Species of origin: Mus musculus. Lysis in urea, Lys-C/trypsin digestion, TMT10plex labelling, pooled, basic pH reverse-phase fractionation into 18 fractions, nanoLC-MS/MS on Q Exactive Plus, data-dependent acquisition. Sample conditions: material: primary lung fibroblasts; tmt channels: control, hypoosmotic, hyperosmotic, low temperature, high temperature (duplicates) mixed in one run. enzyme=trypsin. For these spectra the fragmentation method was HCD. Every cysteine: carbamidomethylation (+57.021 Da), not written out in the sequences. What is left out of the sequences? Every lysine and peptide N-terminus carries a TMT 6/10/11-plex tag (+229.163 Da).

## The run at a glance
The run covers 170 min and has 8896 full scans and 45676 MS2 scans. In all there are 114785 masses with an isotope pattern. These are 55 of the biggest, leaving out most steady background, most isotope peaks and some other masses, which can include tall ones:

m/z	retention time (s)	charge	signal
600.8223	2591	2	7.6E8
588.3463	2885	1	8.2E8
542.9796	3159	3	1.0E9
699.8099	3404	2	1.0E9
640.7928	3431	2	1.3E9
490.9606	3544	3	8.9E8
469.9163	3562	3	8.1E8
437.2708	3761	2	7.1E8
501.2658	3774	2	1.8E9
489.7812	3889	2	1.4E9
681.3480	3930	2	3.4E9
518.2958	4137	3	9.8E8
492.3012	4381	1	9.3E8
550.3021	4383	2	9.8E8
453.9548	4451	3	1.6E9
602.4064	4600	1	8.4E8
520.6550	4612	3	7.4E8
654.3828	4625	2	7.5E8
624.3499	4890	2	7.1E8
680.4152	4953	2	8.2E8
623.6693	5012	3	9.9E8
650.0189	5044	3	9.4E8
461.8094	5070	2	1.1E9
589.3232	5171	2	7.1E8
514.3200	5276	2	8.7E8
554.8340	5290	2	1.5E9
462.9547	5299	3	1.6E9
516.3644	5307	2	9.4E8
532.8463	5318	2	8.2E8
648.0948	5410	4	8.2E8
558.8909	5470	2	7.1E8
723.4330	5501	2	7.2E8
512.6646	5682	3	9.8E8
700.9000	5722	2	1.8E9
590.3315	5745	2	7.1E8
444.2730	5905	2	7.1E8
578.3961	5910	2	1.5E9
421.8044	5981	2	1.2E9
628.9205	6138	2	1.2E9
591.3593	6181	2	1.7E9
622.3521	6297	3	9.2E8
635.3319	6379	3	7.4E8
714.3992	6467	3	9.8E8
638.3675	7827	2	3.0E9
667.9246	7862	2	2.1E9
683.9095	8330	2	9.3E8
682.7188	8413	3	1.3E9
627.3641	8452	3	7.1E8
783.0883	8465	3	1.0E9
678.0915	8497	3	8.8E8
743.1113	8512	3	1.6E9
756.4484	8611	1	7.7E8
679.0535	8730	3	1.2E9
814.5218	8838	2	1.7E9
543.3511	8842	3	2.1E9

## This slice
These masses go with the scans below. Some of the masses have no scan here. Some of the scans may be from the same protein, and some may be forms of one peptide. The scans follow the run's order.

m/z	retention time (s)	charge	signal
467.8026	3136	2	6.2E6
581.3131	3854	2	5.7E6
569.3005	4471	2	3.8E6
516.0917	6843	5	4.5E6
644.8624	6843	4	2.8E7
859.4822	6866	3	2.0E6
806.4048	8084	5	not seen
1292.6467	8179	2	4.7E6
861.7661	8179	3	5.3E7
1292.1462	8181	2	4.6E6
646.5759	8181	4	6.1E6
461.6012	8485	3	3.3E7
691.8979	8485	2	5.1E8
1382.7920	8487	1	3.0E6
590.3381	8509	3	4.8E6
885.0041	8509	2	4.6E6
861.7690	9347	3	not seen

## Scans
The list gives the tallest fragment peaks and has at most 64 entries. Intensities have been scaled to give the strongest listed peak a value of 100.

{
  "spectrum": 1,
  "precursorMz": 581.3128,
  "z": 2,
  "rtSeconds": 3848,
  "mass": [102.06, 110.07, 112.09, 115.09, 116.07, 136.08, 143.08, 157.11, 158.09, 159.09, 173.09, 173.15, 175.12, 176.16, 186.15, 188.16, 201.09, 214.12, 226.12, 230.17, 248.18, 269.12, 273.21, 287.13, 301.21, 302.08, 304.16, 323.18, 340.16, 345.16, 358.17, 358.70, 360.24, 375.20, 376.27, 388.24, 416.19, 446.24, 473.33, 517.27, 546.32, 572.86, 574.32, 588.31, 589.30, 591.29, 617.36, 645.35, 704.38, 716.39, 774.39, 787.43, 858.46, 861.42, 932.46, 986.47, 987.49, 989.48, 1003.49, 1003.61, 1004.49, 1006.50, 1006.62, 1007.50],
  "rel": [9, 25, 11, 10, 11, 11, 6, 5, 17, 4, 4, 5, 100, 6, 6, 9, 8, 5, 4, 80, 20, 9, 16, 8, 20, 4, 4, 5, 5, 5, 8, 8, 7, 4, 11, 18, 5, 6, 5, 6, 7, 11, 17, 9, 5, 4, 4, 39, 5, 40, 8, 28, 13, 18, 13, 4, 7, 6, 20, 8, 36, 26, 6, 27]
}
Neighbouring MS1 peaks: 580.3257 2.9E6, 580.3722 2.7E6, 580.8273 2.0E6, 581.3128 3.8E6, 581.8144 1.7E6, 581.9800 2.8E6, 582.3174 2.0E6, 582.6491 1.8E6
Explained peaks:
* 102.06 = imm(E)
* 112.09 = imm(R-NH3)
* 115.09 = int AA-CO
* 143.08 = int AA
* 157.11 = y(1)-H2O
* 158.09 = y(1)-NH3
* 159.09 = imm(W)
* 173.09 = int AE-CO
* 175.12 = y(1)
* 201.09 = int AE
* 214.12 = int AAA
* 230.17 = tag ion
* 273.21 = a(1)
* 287.13 = y(2)-NH3
* 301.21 = b(1)
* 304.16 = y(2)
* 345.16 = int SWA
* 358.17 = y(3)-NH3
* 360.24 = a(2)
* 375.20 = y(3)
* 388.24 = b(2)
* 416.19 = int SWAA
* 446.24 = y(4)
* 517.27 = y(5)
* 546.32 = a(3)
* 574.32 = b(3)
* 588.31 = y(6)
* 617.36 = a(4)
* 645.35 = b(4)
* 716.39 = b(5)
* 774.39 = y(7)
* 787.43 = b(6)
* 858.46 = b(7)
* 861.42 = y(8)
Sequence: ASWAAAAER, 99%
From: Junction-mediating and -regulatory protein (Jmy, Q9QXM1)

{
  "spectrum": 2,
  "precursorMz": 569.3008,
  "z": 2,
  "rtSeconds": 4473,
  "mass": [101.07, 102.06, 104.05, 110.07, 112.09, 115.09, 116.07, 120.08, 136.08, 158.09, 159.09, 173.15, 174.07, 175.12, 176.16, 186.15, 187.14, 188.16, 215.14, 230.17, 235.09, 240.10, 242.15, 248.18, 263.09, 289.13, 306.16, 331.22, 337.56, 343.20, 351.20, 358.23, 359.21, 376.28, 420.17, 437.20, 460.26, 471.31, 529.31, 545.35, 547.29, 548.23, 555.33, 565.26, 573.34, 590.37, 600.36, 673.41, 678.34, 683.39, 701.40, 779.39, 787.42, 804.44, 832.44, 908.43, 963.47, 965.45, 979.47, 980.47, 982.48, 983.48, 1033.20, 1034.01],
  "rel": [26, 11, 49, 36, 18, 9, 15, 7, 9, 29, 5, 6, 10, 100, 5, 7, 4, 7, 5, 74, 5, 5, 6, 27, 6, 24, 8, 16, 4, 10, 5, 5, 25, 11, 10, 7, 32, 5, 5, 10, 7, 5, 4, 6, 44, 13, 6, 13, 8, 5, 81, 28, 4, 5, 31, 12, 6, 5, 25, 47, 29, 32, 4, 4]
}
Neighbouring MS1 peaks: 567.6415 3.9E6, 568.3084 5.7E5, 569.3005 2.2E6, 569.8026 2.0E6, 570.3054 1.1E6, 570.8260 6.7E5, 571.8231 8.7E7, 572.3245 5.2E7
Explained peaks:
* 101.07 = imm(Q)
* 102.06 = imm(E)
* 104.05 = imm(M)
* 112.09 = imm(R-NH3)
* 158.09 = y(1)-NH3
* 175.12 = y(1)
* 187.14 = int TL-CO
* 215.14 = int TL
* 230.17 = tag ion
* 235.09 = int MM-CO
* 242.15 = int LQ
* 263.09 = int MM
* 289.13 = y(2)-NH3
* 306.16 = y(2)
* 331.22 = a(1)
* 343.20 = int TLQ
* 359.21 = b(1)
* 420.17 = y(3)-NH3
* 437.20 = y(3)
* 460.26 = b(2)
* 545.35 = a(3)
* 548.23 = y(4)-NH3
* 555.33 = b(3)-H2O
* 565.26 = y(4)
* 573.34 = b(3)
* 673.41 = a(4)
* 678.34 = y(5)
* 683.39 = b(4)-H2O
* 701.40 = b(4)
* 779.39 = y(6)
* 804.44 = a(5)
* 832.44 = b(5)
Sequence: ETLQMMR, 99%
From: Junction-mediating and -regulatory protein (Jmy, Q9QXM1)

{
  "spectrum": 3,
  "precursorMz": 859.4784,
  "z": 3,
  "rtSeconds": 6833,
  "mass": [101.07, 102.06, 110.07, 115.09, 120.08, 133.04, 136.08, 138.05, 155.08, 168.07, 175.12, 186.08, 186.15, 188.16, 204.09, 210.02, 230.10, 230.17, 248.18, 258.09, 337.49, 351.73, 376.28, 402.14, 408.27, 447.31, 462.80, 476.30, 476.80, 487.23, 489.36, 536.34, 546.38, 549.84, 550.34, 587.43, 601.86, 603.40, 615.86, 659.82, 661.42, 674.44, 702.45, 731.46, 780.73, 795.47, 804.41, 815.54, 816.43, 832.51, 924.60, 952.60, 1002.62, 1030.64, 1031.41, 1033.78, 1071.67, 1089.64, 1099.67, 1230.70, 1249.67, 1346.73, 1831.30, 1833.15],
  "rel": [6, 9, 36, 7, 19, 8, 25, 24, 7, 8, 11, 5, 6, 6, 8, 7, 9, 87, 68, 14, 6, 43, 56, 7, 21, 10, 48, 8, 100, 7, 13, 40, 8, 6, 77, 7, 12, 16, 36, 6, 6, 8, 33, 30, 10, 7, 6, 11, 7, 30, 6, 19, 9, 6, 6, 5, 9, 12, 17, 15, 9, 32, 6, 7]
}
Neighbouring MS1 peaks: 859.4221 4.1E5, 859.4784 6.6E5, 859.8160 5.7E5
Explained peaks:
* 110.07 = imm(H)
* 120.08 = imm(F)
* 133.04 = imm(C(cam))
* 230.10 = int PC-CO
* 230.17 = tag ion
* 258.09 = int PC
* 351.73 = b(2)^2
* 376.28 = y(1)
* 402.14 = int PCSG
* 408.27 = b(3)^2
* 476.80 = b(4)^2
* 489.36 = y(2)
* 550.34 = b(5)^2
* 587.43 = b(1)
* 603.40 = y(3)
* 615.86 = b(6)^2
* 674.44 = y(4)
* 702.45 = b(2)
* 731.46 = y(5)
* 804.41 = y(13)-NH3^2
* 815.54 = b(3)
* 816.43 = b(10)^2
* 832.51 = y(6)
* 924.60 = a(4)
* 952.60 = b(4)
* 1002.62 = y(8)
* 1071.67 = a(5)
* 1089.64 = y(9)
* 1099.67 = b(5)
* 1230.70 = b(6)
* 1249.67 = y(10)
* 1346.73 = y(11)
Sequence: KDIHFMPCSGLTGANIK, 50%; or KDIHFMPCSGLTGANLK, 50%
From: Eukaryotic peptide chain release factor GTP-binding subunit ERF3B (Gspt2, Q149F3) (or a close relative)

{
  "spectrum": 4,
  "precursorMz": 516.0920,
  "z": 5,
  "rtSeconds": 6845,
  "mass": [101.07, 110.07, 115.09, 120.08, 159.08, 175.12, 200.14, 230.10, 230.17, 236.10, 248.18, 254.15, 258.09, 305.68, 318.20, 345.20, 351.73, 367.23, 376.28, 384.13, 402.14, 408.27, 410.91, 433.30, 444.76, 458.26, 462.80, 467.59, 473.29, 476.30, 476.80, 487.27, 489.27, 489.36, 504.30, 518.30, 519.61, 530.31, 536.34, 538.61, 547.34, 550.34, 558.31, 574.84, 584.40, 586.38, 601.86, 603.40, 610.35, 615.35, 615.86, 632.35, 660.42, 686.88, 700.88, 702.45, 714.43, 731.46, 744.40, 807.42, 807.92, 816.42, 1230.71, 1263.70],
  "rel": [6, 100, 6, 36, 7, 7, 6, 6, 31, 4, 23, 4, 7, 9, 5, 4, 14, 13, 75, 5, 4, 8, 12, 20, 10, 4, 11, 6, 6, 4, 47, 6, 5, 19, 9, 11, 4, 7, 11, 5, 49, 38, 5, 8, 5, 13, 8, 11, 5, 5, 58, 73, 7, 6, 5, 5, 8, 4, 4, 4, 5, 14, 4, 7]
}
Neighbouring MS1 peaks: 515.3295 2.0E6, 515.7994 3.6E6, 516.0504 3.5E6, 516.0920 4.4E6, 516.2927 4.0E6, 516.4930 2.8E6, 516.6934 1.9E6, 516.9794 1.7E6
Explained peaks:
* 110.07 = imm(H)
* 120.08 = imm(F)
* 159.08 = int TG
* 230.10 = int PC-CO
* 230.17 = tag ion
* 258.09 = int PC
* 318.20 = b(4)^3
* 351.73 = b(2)^2
* 367.23 = b(5)^3
* 376.28 = y(1)
* 402.14 = int PCSG
* 408.27 = b(3)^2
* 410.91 = b(6)^3
* 476.80 = b(4)^2
* 489.36 = y(2)
* 550.34 = b(5)^2
* 586.38 = y(3)-NH3
* 603.40 = y(3)
* 615.86 = b(6)^2
* 702.45 = b(2)
* 714.43 = y(5)-NH3
* 731.46 = y(5)
* 744.40 = b(8)^2
* 807.42 = b(10)-H2O^2
* 807.92 = b(10)-H2O^2 iso1
* 816.42 = b(10)^2
* 1230.71 = b(6)
Sequence: KDIHFMPCSGLTGANIK, 50%; or KDIHFMPCSGLTGANLK, 50%
From: Eukaryotic peptide chain release factor GTP-binding subunit ERF3B (Gspt2, Q149F3) (or a close relative)

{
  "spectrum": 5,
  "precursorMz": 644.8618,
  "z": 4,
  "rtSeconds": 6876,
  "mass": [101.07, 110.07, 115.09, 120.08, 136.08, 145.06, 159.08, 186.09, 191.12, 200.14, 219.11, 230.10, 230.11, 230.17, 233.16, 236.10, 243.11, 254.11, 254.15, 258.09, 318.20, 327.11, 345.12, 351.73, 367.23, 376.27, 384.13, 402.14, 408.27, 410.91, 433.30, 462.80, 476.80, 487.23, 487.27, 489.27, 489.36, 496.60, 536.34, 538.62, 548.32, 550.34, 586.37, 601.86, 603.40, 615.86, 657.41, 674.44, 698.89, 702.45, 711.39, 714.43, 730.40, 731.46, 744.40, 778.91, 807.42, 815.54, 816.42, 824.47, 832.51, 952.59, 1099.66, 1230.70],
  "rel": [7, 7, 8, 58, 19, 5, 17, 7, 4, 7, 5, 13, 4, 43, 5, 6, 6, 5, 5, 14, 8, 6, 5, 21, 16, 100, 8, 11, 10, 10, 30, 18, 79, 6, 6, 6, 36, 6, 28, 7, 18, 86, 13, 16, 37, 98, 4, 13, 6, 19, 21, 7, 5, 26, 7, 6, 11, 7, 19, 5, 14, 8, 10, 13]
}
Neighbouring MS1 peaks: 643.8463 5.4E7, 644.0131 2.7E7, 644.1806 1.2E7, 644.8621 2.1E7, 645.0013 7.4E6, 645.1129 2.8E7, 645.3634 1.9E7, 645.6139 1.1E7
Explained peaks:
* 110.07 = imm(H)
* 120.08 = imm(F)
* 145.06 = int SG
* 159.08 = int TG
* 186.09 = int AN
* 230.10 = int PC-CO
* 230.11 = int TGA
* 230.17 = tag ion
* 243.11 = int GAN
* 258.09 = int PC
* 318.20 = b(4)^3
* 327.11 = int PCS-H2O
* 345.12 = int PCS
* 351.73 = b(2)^2
* 367.23 = b(5)^3
* 376.27 = y(1)
* 402.14 = int PCSG
* 408.27 = b(3)^2
* 410.91 = b(6)^3
* 476.80 = b(4)^2
* 489.36 = y(2)
* 496.60 = b(8)^3
* 550.34 = b(5)^2
* 586.37 = y(3)-NH3
* 603.40 = y(3)
* 615.86 = b(6)^2
* 657.41 = y(4)-NH3
* 674.44 = y(4)
* 702.45 = b(2)
* 714.43 = y(5)-NH3
* 731.46 = y(5)
* 744.40 = b(8)^2
* 778.91 = b(9)-H2O^2
* 807.42 = b(10)-H2O^2
* 815.54 = b(3)
* 816.42 = b(10)^2
* 832.51 = y(6)
* 952.59 = b(4)
* 1099.66 = b(5)
* 1230.70 = b(6)
Sequence: KDIHFMPCSGLTGANIK, 50%; or KDIHFMPCSGLTGANLK, 50%
From: Eukaryotic peptide chain release factor GTP-binding subunit ERF3B (Gspt2, Q149F3) (or a close relative)

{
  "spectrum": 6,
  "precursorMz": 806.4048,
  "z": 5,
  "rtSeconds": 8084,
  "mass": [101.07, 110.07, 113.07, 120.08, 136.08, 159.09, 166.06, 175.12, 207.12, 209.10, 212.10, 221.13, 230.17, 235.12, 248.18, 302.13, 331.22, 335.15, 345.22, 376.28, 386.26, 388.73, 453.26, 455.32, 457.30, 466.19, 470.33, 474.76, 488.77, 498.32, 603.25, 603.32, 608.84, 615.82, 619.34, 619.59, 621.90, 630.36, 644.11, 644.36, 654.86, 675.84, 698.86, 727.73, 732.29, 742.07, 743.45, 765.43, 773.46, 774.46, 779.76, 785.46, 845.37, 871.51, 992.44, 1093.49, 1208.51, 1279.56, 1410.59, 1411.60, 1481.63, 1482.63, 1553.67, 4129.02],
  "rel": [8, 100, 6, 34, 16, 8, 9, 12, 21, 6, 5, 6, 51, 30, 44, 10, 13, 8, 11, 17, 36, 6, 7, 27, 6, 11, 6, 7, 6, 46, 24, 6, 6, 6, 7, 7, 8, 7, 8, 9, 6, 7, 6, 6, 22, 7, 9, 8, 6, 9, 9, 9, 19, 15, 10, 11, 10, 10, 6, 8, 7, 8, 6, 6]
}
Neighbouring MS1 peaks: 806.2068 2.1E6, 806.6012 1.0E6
Explained peaks: nothing assigned
Sequence: unassigned

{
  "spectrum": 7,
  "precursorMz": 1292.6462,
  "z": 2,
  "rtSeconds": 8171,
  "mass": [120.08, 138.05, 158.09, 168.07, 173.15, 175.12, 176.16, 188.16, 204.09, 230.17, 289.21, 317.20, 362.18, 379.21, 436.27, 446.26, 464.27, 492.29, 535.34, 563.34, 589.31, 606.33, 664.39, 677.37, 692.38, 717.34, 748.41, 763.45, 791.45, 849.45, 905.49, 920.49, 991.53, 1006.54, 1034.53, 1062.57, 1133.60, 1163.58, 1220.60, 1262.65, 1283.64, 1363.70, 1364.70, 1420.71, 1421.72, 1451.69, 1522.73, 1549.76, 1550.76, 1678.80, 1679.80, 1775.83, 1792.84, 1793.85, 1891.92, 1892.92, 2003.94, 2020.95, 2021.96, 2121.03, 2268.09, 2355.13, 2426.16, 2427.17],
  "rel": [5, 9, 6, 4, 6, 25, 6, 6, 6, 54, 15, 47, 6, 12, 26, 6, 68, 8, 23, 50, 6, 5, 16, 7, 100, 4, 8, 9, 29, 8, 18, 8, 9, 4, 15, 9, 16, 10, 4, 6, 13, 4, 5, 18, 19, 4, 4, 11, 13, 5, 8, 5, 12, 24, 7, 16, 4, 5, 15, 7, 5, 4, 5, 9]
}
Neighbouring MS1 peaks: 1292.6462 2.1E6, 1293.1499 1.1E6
Explained peaks:
* 120.08 = imm(F)
* 158.09 = y(1)-NH3
* 175.12 = y(1)
* 230.17 = tag ion
* 289.21 = a(1)
* 317.20 = b(1)
* 362.18 = y(3)-NH3
* 379.21 = y(3)
* 436.27 = a(2)
* 446.26 = b(2)-H2O
* 464.27 = b(2)
* 492.29 = y(4)
* 535.34 = a(3)
* 563.34 = b(3)
* 589.31 = y(5)-NH3
* 606.33 = y(5)
* 664.39 = a(4)
* 677.37 = y(6)
* 692.38 = b(4)
* 748.41 = y(7)
* 763.45 = a(5)
* 791.45 = b(5)
* 849.45 = y(8)
* 905.49 = b(6)
* 920.49 = y(9)
* 991.53 = y(10)
* 1006.54 = a(7)
* 1034.53 = b(7)
* 1062.57 = y(11)
* 1133.60 = y(12)
* 1163.58 = b(8)
* 1220.60 = b(9)
* 1262.65 = y(13)
* 1283.64 = precursor-NH3^2
* 1363.70 = y(14)
* 1364.70 = y(14) iso1
* 1420.71 = y(15)
* 1421.72 = y(15) iso1
* 1549.76 = y(16)
* 1550.76 = y(16) iso1
* 1678.80 = y(17)
* 1679.80 = y(17) iso1
* 1775.83 = y(18)-NH3
* 1792.84 = y(18)
* 1793.85 = y(18) iso1
* 1891.92 = y(19)
* 1892.92 = y(19) iso1
* 2020.95 = y(20)
* 2021.96 = y(20) iso1
Sequence: SFVEVNEEGTEAAAATAANIGFR selected as M+1, 99%
From: NK13 (Serpinb6b, O08804)

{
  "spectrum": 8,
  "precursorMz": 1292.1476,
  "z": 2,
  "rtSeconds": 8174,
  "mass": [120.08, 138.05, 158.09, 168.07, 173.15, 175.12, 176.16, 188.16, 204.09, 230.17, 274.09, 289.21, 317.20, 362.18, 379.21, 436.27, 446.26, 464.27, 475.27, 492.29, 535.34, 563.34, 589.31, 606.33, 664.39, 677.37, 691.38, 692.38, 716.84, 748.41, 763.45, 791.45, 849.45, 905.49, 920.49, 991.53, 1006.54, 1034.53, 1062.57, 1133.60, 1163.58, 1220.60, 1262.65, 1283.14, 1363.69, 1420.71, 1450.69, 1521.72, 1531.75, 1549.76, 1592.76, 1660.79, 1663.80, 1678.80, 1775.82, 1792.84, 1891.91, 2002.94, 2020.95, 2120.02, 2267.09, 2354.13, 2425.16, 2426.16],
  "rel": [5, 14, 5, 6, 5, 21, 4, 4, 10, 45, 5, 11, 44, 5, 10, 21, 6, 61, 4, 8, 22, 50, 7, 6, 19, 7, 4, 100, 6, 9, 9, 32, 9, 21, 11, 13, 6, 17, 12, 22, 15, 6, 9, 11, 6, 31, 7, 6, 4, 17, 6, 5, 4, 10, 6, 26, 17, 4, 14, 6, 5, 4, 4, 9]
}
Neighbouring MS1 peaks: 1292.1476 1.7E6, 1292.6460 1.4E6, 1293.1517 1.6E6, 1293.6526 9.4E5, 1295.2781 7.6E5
Explained peaks:
* 120.08 = imm(F)
* 158.09 = y(1)-NH3
* 175.12 = y(1)
* 230.17 = tag ion
* 289.21 = a(1)
* 317.20 = b(1)
* 362.18 = y(3)-NH3
* 379.21 = y(3)
* 436.27 = a(2)
* 446.26 = b(2)-H2O
* 464.27 = b(2)
* 475.27 = y(4)-NH3
* 492.29 = y(4)
* 535.34 = a(3)
* 563.34 = b(3)
* 589.31 = y(5)-NH3
* 606.33 = y(5)
* 664.39 = a(4)
* 677.37 = y(6)
* 692.38 = b(4)
* 748.41 = y(7)
* 763.45 = a(5)
* 791.45 = b(5)
* 849.45 = y(8)
* 905.49 = b(6)
* 920.49 = y(9)
* 991.53 = y(10)
* 1006.54 = a(7)
* 1034.53 = b(7)
* 1062.57 = y(11)
* 1133.60 = y(12)
* 1163.58 = b(8)
* 1220.60 = b(9)
* 1262.65 = y(13)
* 1283.14 = precursor-H2O^2
* 1363.69 = y(14)
* 1420.71 = y(15)
* 1450.69 = b(11)
* 1521.72 = b(12)
* 1531.75 = y(16)-H2O
* 1549.76 = y(16)
* 1592.76 = b(13)
* 1660.79 = y(17)-H2O
* 1663.80 = b(14)
* 1678.80 = y(17)
* 1775.82 = y(18)-NH3
* 1792.84 = y(18)
* 1891.91 = y(19)
* 2002.94 = y(20)-H2O
* 2020.95 = y(20)
* 2120.02 = y(21)
* 2267.09 = y(22)
Sequence: SFVEVNEEGTEAAAATAANIGFR, 99%
From: NK13 (Serpinb6b, O08804)

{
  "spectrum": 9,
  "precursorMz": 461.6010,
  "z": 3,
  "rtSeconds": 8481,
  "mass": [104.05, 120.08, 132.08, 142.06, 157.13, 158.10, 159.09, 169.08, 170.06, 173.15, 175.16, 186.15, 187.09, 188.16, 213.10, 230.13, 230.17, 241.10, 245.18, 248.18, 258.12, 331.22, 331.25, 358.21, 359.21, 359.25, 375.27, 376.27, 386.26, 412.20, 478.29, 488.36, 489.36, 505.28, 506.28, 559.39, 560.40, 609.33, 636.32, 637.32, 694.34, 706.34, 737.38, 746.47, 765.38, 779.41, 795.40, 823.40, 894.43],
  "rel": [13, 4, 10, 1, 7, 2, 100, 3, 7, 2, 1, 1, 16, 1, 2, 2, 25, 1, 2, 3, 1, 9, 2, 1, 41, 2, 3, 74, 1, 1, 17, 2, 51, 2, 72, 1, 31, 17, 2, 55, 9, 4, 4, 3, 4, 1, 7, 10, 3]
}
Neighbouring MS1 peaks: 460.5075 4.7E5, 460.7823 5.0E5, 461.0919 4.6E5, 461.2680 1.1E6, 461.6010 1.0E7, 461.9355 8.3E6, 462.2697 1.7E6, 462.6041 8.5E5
Explained peaks:
* 104.05 = imm(M)
* 120.08 = imm(F)
* 159.09 = imm(W)
* 230.13 = int WA-CO
* 230.17 = tag ion
* 245.18 = y(2)^2
* 258.12 = int WA
* 331.22 = a(1)
* 359.21 = b(1)
* 359.25 = y(1)-NH3
* 376.27 = y(1)
* 478.29 = a(2)
* 489.36 = y(2)
* 506.28 = b(2)
* 560.40 = y(3)
* 609.33 = a(3)
* 637.32 = b(3)
* 746.47 = y(4)
* 795.40 = a(4)
* 823.40 = b(4)
* 894.43 = b(5)
Sequence: EFMWALK, 99%
From: Myotrophin (Mtpn, P62774)

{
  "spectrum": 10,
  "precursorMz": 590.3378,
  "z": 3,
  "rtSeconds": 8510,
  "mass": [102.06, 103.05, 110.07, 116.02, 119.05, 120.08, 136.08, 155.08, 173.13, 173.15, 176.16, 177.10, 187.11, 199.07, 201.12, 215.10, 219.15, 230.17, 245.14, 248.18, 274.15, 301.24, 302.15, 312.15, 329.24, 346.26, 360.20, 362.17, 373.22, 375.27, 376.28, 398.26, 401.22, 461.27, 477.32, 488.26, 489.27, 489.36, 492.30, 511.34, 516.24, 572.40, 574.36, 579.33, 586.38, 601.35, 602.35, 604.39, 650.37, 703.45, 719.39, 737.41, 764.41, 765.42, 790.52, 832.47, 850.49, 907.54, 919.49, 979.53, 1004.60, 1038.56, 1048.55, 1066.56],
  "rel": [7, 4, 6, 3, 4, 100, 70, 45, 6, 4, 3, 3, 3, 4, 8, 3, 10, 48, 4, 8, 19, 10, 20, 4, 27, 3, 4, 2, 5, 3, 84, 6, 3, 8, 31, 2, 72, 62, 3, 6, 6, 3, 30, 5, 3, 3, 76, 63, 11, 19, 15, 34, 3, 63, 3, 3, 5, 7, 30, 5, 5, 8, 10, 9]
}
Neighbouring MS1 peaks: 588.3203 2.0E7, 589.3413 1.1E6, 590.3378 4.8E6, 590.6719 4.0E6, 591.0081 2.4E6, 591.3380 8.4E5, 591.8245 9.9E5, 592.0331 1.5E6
Explained peaks:
* 120.08 = imm(F)
* 136.08 = imm(Y)
* 155.08 = int PG
* 187.11 = int VD-CO
* 215.10 = int VD
* 230.17 = tag ion
* 301.24 = a(1)
* 302.15 = int PGF
* 329.24 = b(1)
* 362.17 = int FVD
* 376.28 = y(1)
* 401.22 = int PGFV
* 461.27 = a(2)
* 489.27 = b(2)
* 489.36 = y(2)
* 516.24 = int PGFVD
* 574.36 = a(3)
* 586.38 = y(3)-H2O
* 602.35 = b(3)
* 604.39 = y(3)
* 703.45 = y(4)
* 765.42 = b(4)
* 907.54 = y(6)
* 919.49 = b(6)
* 1004.60 = y(7)
* 1038.56 = a(7)
* 1048.55 = b(7)-H2O
* 1066.56 = b(7)
Sequence: VCLYPGFVDLK, 99%
From: Alpha-ketoglutarate-dependent dioxygenase alkB homolog 3 (Alkbh3, Q8K1E6)
Probable co-eluting peptide: VYSASLESLLTK (3+), giving y(2) 477.32, b(2) 492.30, b(3) 579.33, b(4) 650.37, y(5) 790.52, b(6) 850.49, b(7) 979.53

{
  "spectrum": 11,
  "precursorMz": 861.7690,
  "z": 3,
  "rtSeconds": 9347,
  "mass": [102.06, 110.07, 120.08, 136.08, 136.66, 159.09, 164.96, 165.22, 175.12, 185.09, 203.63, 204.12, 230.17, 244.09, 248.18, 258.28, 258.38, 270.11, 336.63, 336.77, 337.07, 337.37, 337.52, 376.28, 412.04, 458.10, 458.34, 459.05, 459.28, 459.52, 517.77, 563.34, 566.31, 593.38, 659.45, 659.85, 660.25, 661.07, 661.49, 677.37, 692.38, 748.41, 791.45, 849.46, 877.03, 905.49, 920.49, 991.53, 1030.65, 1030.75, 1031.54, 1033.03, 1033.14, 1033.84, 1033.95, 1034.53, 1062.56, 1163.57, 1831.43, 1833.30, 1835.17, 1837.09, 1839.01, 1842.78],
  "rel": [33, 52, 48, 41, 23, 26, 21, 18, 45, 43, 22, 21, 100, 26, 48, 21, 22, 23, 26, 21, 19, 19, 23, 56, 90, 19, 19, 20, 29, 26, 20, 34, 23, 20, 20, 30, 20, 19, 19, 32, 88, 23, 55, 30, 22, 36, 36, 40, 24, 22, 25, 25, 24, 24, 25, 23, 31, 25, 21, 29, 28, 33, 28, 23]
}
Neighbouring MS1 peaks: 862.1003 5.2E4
Same neutral mass as scan 8, in a different charge state, but 20 min later. Recurring here: scan 8's b(8), y(1), y(6), y(7), y(8), y(9), y(10) and y(11).
Explained peaks:
* 102.06 = imm(E)
* 120.08 = imm(F)
* 175.12 = y(1)
* 230.17 = tag ion
* 563.34 = b(3)
* 677.37 = y(6)
* 692.38 = b(4)
* 748.41 = y(7)
* 791.45 = b(5)
* 849.46 = y(8)
* 905.49 = b(6)
* 920.49 = y(9)
* 991.53 = y(10)
* 1034.53 = b(7)
* 1062.56 = y(11)
* 1163.57 = b(8)
Sequence: SFVEVNEEGTEAAAATAANIGFR, 99%
From: NK13 (Serpinb6b, O08804)

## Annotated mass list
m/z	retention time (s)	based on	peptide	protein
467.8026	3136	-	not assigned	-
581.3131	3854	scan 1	ASWAAAAER	Jmy
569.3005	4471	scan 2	ETLQMMR	Jmy
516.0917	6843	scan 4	KDIHFMPCSGLTGANIK (I or L uncertain)	Gspt2 (or a close relative)
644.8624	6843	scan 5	KDIHFMPCSGLTGANIK (I or L uncertain)	Gspt2 (or a close relative)
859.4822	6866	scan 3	KDIHFMPCSGLTGANIK (I or L uncertain)	Gspt2 (or a close relative)
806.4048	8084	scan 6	not assigned	-
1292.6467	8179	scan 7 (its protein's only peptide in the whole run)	SFVEVNEEGTEAAAATAANIGFR selected as M+1	Serpinb6b (rests on one peptide)
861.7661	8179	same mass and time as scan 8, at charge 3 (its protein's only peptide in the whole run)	SFVEVNEEGTEAAAATAANIGFR	Serpinb6b (rests on one peptide)
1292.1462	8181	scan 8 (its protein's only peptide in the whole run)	SFVEVNEEGTEAAAATAANIGFR	Serpinb6b (rests on one peptide)
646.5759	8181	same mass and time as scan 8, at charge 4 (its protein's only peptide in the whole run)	SFVEVNEEGTEAAAATAANIGFR	Serpinb6b (rests on one peptide)
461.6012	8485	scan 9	EFMWALK	Mtpn
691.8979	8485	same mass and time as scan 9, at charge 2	EFMWALK	Mtpn
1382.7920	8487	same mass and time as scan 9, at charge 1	EFMWALK	Mtpn
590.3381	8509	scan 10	VCLYPGFVDLK	Alkbh3
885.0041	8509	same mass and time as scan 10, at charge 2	VCLYPGFVDLK	Alkbh3
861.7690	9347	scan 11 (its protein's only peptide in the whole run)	SFVEVNEEGTEAAAATAANIGFR	Serpinb6b (rests on one peptide)

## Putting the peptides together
- Scans 1 and 2: 2 peptides of Junction-mediating and -regulatory protein (Jmy, Q9QXM1). These scans cover residues 459-467 and 478-484 of its 983 residues.